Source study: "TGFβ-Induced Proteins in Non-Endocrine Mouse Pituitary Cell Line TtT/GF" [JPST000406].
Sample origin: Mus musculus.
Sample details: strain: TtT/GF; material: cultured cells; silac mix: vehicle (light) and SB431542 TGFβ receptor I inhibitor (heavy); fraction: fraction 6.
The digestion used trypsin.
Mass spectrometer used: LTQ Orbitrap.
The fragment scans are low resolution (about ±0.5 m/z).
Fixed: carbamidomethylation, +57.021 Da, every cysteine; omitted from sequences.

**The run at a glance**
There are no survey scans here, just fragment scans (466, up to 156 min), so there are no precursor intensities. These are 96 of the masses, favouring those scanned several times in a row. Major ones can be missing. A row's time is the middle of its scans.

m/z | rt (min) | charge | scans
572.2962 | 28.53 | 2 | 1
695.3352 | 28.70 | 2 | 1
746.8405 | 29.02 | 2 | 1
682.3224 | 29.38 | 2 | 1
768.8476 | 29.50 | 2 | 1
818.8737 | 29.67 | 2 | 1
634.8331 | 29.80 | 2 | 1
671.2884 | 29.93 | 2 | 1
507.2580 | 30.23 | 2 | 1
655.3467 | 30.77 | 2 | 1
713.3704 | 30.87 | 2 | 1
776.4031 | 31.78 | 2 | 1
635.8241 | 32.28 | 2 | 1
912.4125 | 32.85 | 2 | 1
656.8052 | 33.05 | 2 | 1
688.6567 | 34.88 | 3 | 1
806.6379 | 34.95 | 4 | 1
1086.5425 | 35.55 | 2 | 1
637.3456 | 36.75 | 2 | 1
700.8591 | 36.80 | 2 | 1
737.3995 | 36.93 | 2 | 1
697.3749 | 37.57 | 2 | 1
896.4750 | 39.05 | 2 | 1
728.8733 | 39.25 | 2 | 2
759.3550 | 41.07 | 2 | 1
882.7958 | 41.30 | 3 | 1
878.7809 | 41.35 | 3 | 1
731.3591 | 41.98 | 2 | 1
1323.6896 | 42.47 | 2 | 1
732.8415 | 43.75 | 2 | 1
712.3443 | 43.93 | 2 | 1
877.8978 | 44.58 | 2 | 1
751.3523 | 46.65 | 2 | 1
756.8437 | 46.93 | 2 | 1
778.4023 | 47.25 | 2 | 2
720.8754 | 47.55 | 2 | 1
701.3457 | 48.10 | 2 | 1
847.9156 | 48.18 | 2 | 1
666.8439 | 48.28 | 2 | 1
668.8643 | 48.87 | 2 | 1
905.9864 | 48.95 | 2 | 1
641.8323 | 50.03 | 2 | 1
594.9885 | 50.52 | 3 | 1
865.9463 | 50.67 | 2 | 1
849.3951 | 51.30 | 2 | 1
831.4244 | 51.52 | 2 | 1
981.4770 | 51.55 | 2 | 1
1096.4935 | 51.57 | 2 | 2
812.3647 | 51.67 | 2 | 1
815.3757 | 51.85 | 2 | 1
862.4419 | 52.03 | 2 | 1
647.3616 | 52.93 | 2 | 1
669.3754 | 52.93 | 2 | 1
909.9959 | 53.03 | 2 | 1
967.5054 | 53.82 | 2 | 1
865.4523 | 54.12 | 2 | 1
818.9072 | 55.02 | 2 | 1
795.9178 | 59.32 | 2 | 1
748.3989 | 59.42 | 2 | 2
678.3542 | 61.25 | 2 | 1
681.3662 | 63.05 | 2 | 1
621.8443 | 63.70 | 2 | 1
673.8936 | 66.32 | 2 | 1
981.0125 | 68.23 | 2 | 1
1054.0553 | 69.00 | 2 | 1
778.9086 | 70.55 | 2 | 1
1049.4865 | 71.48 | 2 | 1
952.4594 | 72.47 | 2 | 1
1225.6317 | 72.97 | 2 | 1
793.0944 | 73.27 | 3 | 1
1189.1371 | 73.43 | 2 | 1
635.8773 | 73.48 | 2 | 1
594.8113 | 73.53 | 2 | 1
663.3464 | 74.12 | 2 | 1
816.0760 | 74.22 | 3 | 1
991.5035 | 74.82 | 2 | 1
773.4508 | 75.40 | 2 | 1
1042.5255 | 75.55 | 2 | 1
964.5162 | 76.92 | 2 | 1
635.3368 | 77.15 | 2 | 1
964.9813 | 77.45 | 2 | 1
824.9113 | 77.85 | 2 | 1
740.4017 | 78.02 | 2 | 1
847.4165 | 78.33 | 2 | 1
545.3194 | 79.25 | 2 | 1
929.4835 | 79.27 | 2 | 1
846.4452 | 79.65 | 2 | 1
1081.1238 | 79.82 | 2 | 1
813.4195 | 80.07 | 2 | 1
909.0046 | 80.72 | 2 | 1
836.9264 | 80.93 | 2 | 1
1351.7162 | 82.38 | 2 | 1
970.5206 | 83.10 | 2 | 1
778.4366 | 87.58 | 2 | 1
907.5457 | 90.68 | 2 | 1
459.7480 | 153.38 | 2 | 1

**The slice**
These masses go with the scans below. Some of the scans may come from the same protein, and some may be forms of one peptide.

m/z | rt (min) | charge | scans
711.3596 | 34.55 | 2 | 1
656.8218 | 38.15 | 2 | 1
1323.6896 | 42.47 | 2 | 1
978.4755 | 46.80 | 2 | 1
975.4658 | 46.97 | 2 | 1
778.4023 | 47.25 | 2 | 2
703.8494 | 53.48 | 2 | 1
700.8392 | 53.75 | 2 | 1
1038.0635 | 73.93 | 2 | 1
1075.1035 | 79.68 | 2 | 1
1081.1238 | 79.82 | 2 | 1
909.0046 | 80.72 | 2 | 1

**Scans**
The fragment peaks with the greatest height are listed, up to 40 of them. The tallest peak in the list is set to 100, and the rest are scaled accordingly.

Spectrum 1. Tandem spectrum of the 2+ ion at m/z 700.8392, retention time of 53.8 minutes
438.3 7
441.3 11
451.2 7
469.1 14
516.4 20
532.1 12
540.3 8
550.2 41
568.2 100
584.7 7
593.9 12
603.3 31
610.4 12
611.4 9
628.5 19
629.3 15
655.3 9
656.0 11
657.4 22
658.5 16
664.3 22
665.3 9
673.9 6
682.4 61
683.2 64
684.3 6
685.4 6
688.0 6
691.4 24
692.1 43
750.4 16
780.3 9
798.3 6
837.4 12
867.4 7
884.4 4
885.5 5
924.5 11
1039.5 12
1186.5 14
Identified fragments: 516.4 -> y5, 603.3 -> y6 +S, 750.4 -> y7 +F, 837.4 -> y8 +S, 924.5 -> y9 +S, 1039.5 -> y10 +D, 1186.5 -> y11 +F, 593.9 -> y11^2, 798.3 -> b7, 885.5 -> b8 +S, 584.7 -> y11-18^2, 780.3 -> b7-18, 867.4 -> b8-18, 692.1 -> precursor-18^2
Peptide call: LTFDSSFSPNTGK - confident
Source protein: Non-selective voltage-gated ion channel VDAC1 (Vdac1, Q60932)

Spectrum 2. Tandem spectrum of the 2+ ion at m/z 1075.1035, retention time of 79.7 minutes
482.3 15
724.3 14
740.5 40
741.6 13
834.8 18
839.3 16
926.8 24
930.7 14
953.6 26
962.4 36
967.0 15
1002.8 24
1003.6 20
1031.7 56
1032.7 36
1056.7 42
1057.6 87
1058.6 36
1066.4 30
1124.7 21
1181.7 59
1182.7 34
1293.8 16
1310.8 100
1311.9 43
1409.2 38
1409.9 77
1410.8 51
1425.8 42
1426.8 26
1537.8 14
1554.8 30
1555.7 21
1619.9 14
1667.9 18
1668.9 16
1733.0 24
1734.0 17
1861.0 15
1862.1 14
Identified fragments: 740.5 -> y7, 953.6 -> y9 +GR, 1124.7 -> y11 +GN, 1181.7 -> y12 +G, 1310.8 -> y13 +E, 1425.8 -> y14 +D, 1554.8 -> y15 +E, 1667.9 -> y16 +L, 834.8 -> y16^2, 926.8 -> y18^2 +AL, 962.4 -> y19^2 +A, 482.3 -> b5, 724.3 -> b7 +LE, 839.3 -> b8 +D, 1409.9 -> b14, 1619.9 -> b16 +PL, 1733.0 -> b17 +L, 1861.0 -> b18 +Q, 1293.8 -> y13-17, 1537.8 -> y15-17, 1066.4 -> precursor-18^2, 741.6 -> y7 isotope, 1182.7 -> y12 isotope, 1311.9 -> y13 isotope, 1410.8 -> b14 isotope, 1426.8 -> y14 isotope, 1555.7 -> y15 isotope, 1668.9 -> y16 isotope, 1734.0 -> b17 isotope, 1862.1 -> b18 isotope
Peptide call: LLAALLEDEGGNGRPLLQAAK - confident
Source protein: Talin-1 (Tln1, P26039)

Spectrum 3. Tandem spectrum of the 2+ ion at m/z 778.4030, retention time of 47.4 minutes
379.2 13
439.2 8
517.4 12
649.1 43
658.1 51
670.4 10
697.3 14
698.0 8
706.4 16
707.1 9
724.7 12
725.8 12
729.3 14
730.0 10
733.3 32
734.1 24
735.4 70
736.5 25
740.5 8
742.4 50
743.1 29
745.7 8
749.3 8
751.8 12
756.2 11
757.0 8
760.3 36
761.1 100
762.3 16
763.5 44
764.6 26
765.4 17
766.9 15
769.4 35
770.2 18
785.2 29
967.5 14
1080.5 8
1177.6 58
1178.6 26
Identified fragments: 439.2 -> y3 +EER[Label:13C(6)], 740.5 -> y5 +WD, 967.5 -> y8 +GVA, 1080.5 -> y9 +L, 1177.6 -> y10 +P, 658.1 -> y11^2 +H, 379.2 -> b3 +LQH, 769.4 -> precursor-18^2, 1178.6 -> y10 isotope
Peptide call: LQHPLGVAWDEER[Label:13C(6)] - confident
Source protein: NHL repeat-containing protein 2 (Nhlrc2, Q8BZW8)

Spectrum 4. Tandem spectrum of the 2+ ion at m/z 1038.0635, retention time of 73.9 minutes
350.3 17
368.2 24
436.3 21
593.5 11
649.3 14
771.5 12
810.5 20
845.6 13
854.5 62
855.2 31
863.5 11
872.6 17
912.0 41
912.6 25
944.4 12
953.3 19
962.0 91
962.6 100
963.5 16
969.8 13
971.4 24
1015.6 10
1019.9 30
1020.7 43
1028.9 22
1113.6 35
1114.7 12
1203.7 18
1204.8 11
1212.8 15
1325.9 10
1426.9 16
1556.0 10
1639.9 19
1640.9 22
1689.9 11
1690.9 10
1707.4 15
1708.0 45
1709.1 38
Identified fragments: 436.3 -> y4, 771.5 -> y7 +SNK[Label:13C(6)], 872.6 -> y8 +T, 1113.6 -> y11 +AGL, 1212.8 -> y12 +V, 1325.9 -> y13 +L, 1426.9 -> y14 +T, 1708.0 -> y17 +PAL, 912.0 -> y18^2 +D, 969.8 -> y19^2 +D, 368.2 -> b3 +HDD, 649.3 -> b6 +PAL, 863.5 -> b8 +TL, 962.6 -> b9 +V, 1203.7 -> b12 +AGL, 1639.9 -> b16, 962.0 -> b19^2 +PAD, 1689.9 -> y17-18, 944.4 -> b9-18, 1015.6 -> b10-18, 845.6 -> b8-18 or y17-18^2, 854.5 -> y17^2 or y8-18, 1028.9 -> precursor-18^2, 963.5 -> b9 isotope, 1114.7 -> y11 isotope, 1204.8 -> b12 isotope, 1640.9 -> b16 isotope, 1690.9 -> y17-18 isotope, 1709.1 -> y17 isotope
Peptide call: HDDPALTLVAGLTSNK[Label:13C(6)]PADK[Label:13C(6)] - confident
Source protein: Pyridoxal-dependent decarboxylase domain-containing protein 1 (Pdxdc1, Q99K01)

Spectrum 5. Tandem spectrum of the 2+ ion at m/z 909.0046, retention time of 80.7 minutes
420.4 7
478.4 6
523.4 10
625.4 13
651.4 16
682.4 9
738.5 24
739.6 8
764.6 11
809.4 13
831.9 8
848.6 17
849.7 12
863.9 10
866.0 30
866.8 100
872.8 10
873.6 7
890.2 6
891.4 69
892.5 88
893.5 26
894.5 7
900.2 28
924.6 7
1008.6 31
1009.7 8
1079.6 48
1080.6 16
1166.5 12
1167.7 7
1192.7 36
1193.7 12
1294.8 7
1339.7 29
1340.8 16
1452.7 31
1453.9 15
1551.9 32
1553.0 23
Identified fragments: 523.4 -> y5, 651.4 -> y6 +Q, 764.6 -> y7 +I, 893.5 -> y8 +E, 1008.6 -> y9 +D, 1079.6 -> y10 +A, 1192.7 -> y11 +I, 1339.7 -> y12 +F, 1551.9 -> y14 +VL, 478.4 -> b4, 625.4 -> b5 +F, 738.5 -> b6 +I, 809.4 -> b7 +A, 924.6 -> b8 +D, 1166.5 -> b10 +EI, 1294.8 -> b11 +Q, 1452.7 -> b13 or y13, 900.2 -> precursor-18^2, 739.6 -> b6 isotope, 894.5 -> y8 isotope, 1009.7 -> y9 isotope, 1080.6 -> y10 isotope, 1167.7 -> b10 isotope, 1193.7 -> y11 isotope, 1340.8 -> y12 isotope, 1553.0 -> y14 isotope
Peptide call: HQVLFIADEIQTGLAR[Label:13C(6)] - confident
Source protein: Ornithine aminotransferase, mitochondrial (Oat, P29758)

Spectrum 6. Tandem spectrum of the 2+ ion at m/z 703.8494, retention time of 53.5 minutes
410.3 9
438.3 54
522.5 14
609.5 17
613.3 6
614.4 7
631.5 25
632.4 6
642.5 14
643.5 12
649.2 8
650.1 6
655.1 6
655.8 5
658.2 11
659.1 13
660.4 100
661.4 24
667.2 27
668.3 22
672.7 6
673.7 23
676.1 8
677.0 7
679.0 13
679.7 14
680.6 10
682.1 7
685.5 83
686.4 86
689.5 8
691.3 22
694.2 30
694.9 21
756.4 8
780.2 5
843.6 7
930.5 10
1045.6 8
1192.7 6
Compared with scan 1, this peptide measures about 6.02 Da heavier. Moved by the same mass: that scan's y5 to 522.5, y6 to 609.5, y7 to 756.4, y8 to 843.6, y9 to 930.5.
Identified fragments: 522.5 -> y5, 609.5 -> y6 +S, 756.4 -> y7 +F, 843.6 -> y8 +S, 930.5 -> y9 +S, 1045.6 -> y10 +D, 1192.7 -> y11 +F, 694.9 -> precursor-18^2
Peptide call: LTFDSSFSPNTGK[Label:13C(6)] - probable
Source protein: Non-selective voltage-gated ion channel VDAC1 (Vdac1, Q60932)

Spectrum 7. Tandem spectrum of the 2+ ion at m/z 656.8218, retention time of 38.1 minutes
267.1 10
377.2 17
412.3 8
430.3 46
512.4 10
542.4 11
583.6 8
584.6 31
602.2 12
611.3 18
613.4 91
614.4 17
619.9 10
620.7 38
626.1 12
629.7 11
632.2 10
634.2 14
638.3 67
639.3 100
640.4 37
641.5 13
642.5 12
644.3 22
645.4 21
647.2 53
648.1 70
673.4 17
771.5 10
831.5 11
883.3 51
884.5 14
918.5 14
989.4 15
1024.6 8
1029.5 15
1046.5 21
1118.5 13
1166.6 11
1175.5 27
Identified fragments: 430.3 -> y4, 640.4 -> y6 +PI, 771.5 -> y7 +M, 918.5 -> y8 +F, 1046.5 -> y9 +Q, 1175.5 -> y10 +E, 267.1 -> b2 +HE, 542.4 -> b4 +QF, 673.4 -> b5 +M, 883.3 -> b7 +PI, 1166.6 -> b10 +PAD, 412.3 -> y4-18, 1029.5 -> y9-17, 377.2 -> b3-18, 648.1 -> precursor-18^2, 641.5 -> y6 isotope, 884.5 -> b7 isotope
Peptide call: HEQFMPIPADK - confident
Source protein: Protein PRRC2C (Prrc2c, Q3TLH4)

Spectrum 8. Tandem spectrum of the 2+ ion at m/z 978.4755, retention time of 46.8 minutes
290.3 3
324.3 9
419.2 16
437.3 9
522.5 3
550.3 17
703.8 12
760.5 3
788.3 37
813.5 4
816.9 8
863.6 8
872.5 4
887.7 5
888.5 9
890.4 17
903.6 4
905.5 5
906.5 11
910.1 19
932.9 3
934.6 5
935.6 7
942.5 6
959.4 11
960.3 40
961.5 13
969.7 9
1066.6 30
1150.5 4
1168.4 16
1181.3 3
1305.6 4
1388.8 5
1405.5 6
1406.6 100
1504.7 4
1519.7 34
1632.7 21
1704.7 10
Identified fragments: 788.3 -> y7, 1066.6 -> y9 +YD, 1406.6 -> y12 +PQD, 703.8 -> y12^2, 1519.7 -> y13 +L, 760.5 -> y13^2, 1632.7 -> y14 +I, 816.9 -> y14^2, 910.1 -> y15^2 +W, 324.3 -> b2 +HW, 437.3 -> b3 +I, 550.3 -> b4 +L, 890.4 -> b7 +PQD, 1168.4 -> b9 +YD, 1305.6 -> b10 +H, 1504.7 -> b12 +AQ, 1704.7 -> b14 +AE, 888.5 -> b15^2 +A, 419.2 -> b3-18, 872.5 -> b7-18, 1150.5 -> b9-18, 969.7 -> precursor-18^2
Peptide call: HWILPQDYDHAQAEAR[Label:13C(6)] - confident
Source protein: Reticulocalbin-1 (Rcn1, Q05186)

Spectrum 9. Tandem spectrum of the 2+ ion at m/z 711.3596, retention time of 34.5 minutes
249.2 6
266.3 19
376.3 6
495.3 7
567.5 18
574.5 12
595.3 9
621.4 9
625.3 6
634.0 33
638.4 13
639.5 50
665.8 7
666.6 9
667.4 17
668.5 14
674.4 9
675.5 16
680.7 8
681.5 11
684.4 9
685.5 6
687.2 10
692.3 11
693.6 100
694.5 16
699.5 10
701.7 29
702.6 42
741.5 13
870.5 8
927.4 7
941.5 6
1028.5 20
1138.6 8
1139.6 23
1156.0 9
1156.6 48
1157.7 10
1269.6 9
Identified fragments: 495.3 -> y4, 741.5 -> y6 +FV, 870.5 -> y7 +E, 941.5 -> y8 +A, 1028.5 -> y9 +S, 1156.6 -> y10 +Q, 681.5 -> b6, 927.4 -> b8 +FV, 1269.6 -> b11 +NDL, 634.0 -> y11-18^2, 376.3 -> b3-18, 266.3 -> y2 or b2, 1138.6 -> b10-18 or y10-18, 1139.6 -> b10-17 or y10-17, 702.6 -> precursor-18^2, 1157.7 -> y10 isotope
Peptide call: HQQSAEFVNDLK[Label:13C(6)] - confident
Source protein: Mutated in colorectal cancers (Mcc, E9PWI3)

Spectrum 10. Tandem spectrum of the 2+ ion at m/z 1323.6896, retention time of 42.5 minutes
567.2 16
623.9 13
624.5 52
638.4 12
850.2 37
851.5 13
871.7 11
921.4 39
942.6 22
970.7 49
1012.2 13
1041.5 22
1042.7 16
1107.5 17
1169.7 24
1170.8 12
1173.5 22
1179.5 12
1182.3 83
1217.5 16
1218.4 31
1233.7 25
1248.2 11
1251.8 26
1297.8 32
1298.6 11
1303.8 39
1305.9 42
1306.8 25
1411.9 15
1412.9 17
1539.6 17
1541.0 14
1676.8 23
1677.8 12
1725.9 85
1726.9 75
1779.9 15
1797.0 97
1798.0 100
Identified fragments: 624.5 -> y5, 850.2 -> y7 +PE, 921.4 -> y8 +A, 1107.5 -> y10 +GE, 1676.8 -> y15, 871.7 -> b8, 970.7 -> b9 +V, 1041.5 -> b10 +A, 1169.7 -> b11 +Q, 1297.8 -> b12 +Q, 1411.9 -> b13 +N, 1725.9 -> b16 +QGE, 1797.0 -> b17 +A, 1012.2 -> b19^2 +PE, 1182.3 -> b22^2 +PQD, 1779.9 -> b17-17, 942.6 -> a9, 1217.5 -> y11-18 or y22^2, 1042.7 -> b10 isotope, 1170.8 -> b11 isotope, 1298.6 -> b12 isotope, 1677.8 -> y15 isotope, 1726.9 -> b16 isotope, 1798.0 -> b17 isotope
Peptide call: VLR[Label:13C(6)]PQVTAVAQQNQGEAPEPQDMK[Label:13C(6)] - confident
Source protein: Cytoplasmic dynein 1 heavy chain 1 (Dync1h1, Q9JHU4)

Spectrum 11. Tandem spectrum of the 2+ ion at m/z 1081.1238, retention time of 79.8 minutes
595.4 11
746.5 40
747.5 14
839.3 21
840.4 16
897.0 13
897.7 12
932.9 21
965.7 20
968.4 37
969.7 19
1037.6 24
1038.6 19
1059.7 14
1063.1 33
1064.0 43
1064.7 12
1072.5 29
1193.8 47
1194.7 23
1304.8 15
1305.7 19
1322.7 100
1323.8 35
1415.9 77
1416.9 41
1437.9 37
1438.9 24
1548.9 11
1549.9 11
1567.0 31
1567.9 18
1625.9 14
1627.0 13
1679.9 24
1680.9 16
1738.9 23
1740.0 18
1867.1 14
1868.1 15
Compared with scan 2, this peptide measures about 12.04 Da heavier. Recurring here: scan 2's b8. Moved by the same mass: that scan's y9 to 965.7, y12 to 1193.8, y13 to 1322.7, y14 to 1437.9, y15 to 1567.0.
Identified fragments: 746.5 -> y7, 965.7 -> y9 +GR[Label:13C(6)], 1193.8 -> y12 +GGN, 1322.7 -> y13 +E, 1437.9 -> y14 +D, 1567.0 -> y15 +E, 1679.9 -> y16 +L, 897.0 -> y17^2 +L, 932.9 -> y18^2 +A, 595.4 -> b6, 839.3 -> b8 +ED, 1415.9 -> b14, 1625.9 -> b16 +PL, 1738.9 -> b17 +L, 1867.1 -> b18 +Q, 969.7 -> b19^2 +A, 1304.8 -> y13-18, 1305.7 -> y13-17, 1548.9 -> y15-18, 1064.7 -> b11-18, 968.4 -> b9 or y19^2, 1072.5 -> precursor-18^2, 747.5 -> y7 isotope, 1194.7 -> y12 isotope, 1323.8 -> y13 isotope, 1416.9 -> b14 isotope, 1438.9 -> y14 isotope, 1549.9 -> y15-18 isotope, 1567.9 -> y15 isotope, 1627.0 -> b16 isotope, 1680.9 -> y16 isotope, 1740.0 -> b17 isotope, 1868.1 -> b18 isotope
Peptide call: LLAALLEDEGGNGR[Label:13C(6)]PLLQAAK[Label:13C(6)] - confident
Source protein: Talin-1 (Tln1, P26039)

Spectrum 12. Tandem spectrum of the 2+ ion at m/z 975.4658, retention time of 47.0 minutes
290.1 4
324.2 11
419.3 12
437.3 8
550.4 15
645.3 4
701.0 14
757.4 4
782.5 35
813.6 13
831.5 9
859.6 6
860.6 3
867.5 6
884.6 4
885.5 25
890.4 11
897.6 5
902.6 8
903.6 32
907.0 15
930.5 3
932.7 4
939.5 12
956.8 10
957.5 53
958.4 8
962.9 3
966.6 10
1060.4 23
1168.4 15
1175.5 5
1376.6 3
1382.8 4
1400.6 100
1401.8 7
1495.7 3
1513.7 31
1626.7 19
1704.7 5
Compared with scan 8, the neutral mass is about 6.02 Da lighter. Recurring here: scan 8's b2, b3, b4, b7, b9 and b14. Shifted by that mass, divided by the ion's charge: scan 8's y7 to 782.5, y9 to 1060.4, y12 to 1400.6, y12^2 to 701.0, y13 to 1513.7.
Identified fragments: 645.3 -> y6, 782.5 -> y7 +H, 897.6 -> y8 +D, 1060.4 -> y9 +Y, 1175.5 -> y10 +D, 1400.6 -> y12 +PQ, 701.0 -> y12^2, 1513.7 -> y13 +L, 1626.7 -> y14 +I, 813.6 -> y14^2, 907.0 -> y15^2 +W, 324.2 -> b2 +HW, 437.3 -> b3 +I, 550.4 -> b4 +L, 890.4 -> b7 +PQD, 1168.4 -> b9 +YD, 1376.6 -> b11 +HA, 1704.7 -> b14 +QAE, 1495.7 -> y13-18, 419.3 -> b3-18, 966.6 -> precursor-18^2, 1401.8 -> y12 isotope
Peptide call: HWILPQDYDHAQAEAR - confident
Source protein: Reticulocalbin-1 (Rcn1, Q05186)

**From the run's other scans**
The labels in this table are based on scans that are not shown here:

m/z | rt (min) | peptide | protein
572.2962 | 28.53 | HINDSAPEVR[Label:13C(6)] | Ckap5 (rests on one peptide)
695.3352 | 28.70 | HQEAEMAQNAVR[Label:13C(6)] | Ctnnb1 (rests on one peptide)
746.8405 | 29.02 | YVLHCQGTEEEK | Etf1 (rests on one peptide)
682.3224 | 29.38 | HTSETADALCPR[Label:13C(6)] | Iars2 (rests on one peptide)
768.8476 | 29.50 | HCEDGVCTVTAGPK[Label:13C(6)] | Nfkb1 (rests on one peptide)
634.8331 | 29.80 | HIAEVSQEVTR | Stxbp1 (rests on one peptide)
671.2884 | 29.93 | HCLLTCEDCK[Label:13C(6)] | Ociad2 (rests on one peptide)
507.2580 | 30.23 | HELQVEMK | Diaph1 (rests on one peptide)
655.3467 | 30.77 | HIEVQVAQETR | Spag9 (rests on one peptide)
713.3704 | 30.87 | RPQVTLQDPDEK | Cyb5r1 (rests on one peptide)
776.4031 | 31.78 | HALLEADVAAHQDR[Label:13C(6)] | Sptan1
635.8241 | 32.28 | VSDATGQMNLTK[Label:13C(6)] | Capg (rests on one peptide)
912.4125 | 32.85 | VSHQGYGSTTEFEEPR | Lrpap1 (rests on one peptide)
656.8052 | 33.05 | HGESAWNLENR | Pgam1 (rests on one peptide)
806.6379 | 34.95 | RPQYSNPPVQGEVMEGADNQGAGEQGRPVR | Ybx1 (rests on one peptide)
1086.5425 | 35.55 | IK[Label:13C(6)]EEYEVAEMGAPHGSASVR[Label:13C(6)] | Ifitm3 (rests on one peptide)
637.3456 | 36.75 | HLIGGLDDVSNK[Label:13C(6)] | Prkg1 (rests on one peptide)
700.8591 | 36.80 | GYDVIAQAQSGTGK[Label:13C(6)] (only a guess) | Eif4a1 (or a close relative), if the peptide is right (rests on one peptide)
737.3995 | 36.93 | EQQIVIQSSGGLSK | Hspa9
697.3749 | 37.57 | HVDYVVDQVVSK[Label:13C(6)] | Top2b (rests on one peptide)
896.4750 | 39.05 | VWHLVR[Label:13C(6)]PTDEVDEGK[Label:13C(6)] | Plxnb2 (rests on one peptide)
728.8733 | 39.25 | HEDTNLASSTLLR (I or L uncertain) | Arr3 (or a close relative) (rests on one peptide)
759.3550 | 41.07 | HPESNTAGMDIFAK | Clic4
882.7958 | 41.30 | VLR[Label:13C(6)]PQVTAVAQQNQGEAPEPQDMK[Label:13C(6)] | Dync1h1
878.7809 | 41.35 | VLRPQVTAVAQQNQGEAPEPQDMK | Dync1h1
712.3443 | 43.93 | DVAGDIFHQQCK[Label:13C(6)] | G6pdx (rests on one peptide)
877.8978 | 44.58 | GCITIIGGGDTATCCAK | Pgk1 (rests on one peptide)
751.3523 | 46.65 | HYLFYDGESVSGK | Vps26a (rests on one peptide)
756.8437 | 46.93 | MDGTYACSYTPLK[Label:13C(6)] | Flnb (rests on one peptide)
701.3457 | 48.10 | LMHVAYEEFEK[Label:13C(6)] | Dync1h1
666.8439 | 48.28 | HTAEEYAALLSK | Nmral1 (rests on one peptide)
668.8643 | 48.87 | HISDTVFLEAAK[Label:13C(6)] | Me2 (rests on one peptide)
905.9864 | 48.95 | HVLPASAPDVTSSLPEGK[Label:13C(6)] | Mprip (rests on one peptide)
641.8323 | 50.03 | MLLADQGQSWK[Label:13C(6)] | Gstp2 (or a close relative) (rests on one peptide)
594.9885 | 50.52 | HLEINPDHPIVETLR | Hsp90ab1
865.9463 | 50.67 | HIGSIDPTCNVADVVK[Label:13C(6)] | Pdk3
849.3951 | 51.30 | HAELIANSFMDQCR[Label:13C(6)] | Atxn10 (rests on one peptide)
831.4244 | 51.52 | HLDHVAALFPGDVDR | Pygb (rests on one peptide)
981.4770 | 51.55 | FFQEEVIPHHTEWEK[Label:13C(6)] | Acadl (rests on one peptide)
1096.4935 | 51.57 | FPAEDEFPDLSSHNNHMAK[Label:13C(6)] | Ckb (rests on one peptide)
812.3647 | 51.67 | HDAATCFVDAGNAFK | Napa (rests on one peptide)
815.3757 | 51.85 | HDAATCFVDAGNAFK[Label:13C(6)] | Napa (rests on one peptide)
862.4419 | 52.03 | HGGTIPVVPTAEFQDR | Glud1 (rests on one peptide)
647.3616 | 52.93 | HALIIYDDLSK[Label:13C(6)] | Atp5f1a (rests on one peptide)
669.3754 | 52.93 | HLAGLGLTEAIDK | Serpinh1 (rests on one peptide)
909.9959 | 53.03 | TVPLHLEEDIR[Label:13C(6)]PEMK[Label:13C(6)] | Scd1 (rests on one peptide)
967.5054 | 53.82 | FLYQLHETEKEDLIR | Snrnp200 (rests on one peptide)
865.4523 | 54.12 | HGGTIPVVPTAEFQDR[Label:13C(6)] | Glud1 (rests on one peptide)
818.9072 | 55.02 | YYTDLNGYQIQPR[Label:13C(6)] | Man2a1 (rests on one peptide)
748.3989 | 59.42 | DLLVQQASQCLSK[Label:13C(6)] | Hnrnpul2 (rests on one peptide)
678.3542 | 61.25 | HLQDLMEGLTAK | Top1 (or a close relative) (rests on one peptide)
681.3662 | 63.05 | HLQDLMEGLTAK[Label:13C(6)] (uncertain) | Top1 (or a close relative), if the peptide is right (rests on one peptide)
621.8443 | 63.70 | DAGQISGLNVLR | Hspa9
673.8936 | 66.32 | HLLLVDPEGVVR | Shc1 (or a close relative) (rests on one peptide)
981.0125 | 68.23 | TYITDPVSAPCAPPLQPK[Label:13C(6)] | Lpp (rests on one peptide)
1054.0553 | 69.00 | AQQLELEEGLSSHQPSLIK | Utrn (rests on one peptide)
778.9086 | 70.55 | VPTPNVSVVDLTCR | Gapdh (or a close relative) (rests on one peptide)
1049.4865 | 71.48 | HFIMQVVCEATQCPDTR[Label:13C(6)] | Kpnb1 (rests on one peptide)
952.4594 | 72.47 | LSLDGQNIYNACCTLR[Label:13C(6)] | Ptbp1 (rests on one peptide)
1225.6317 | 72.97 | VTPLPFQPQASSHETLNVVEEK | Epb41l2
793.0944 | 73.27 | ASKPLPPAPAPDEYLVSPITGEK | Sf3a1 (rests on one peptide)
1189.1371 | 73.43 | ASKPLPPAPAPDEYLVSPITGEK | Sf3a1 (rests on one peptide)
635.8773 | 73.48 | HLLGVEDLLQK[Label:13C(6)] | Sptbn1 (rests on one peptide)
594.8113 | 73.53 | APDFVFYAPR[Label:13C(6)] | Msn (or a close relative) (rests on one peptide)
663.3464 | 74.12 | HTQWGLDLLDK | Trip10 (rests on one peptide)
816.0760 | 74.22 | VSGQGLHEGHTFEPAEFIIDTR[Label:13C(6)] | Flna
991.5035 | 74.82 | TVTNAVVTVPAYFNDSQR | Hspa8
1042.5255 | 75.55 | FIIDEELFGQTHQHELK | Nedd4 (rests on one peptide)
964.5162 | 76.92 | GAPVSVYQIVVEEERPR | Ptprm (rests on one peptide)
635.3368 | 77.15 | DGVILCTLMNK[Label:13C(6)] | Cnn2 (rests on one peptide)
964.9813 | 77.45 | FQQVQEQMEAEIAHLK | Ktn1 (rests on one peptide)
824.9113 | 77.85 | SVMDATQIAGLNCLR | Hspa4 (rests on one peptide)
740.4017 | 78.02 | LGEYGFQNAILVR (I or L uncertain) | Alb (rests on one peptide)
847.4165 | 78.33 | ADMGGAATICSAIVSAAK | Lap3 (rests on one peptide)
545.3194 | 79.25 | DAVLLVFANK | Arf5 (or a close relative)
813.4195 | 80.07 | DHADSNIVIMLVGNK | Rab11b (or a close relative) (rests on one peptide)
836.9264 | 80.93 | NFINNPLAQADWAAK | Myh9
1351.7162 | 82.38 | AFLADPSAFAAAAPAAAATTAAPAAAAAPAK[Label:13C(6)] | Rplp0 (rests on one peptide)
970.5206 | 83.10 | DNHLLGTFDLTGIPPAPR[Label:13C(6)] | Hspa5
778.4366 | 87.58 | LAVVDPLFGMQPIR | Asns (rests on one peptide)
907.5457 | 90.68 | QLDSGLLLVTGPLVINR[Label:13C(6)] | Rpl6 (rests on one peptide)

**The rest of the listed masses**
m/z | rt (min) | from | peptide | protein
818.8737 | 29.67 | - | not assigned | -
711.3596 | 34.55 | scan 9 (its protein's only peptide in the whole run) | HQQSAEFVNDLK[Label:13C(6)] | Mcc (rests on one peptide)
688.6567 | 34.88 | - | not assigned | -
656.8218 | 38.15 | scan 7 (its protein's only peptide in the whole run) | HEQFMPIPADK | Prrc2c (rests on one peptide)
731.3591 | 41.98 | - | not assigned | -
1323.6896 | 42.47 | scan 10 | VLR[Label:13C(6)]PQVTAVAQQNQGEAPEPQDMK[Label:13C(6)] | Dync1h1
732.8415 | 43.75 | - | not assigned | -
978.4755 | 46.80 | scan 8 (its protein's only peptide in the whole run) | HWILPQDYDHAQAEAR[Label:13C(6)] | Rcn1 (rests on one peptide)
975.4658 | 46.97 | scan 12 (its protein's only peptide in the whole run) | HWILPQDYDHAQAEAR | Rcn1 (rests on one peptide)
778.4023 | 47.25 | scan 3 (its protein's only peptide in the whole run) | LQHPLGVAWDEER[Label:13C(6)] | Nhlrc2 (rests on one peptide)
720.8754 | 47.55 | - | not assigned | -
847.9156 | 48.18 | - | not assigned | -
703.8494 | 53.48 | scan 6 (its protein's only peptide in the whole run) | LTFDSSFSPNTGK[Label:13C(6)] | Vdac1 (rests on one peptide)
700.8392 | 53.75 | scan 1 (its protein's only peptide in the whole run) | LTFDSSFSPNTGK | Vdac1 (rests on one peptide)
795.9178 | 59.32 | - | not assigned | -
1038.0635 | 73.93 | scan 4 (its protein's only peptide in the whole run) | HDDPALTLVAGLTSNK[Label:13C(6)]PADK[Label:13C(6)] | Pdxdc1 (rests on one peptide)
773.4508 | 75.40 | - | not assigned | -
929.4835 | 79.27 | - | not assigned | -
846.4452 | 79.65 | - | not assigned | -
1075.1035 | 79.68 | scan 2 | LLAALLEDEGGNGRPLLQAAK | Tln1
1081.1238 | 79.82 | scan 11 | LLAALLEDEGGNGR[Label:13C(6)]PLLQAAK[Label:13C(6)] | Tln1
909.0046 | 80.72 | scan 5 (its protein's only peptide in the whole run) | HQVLFIADEIQTGLAR[Label:13C(6)] | Oat (rests on one peptide)
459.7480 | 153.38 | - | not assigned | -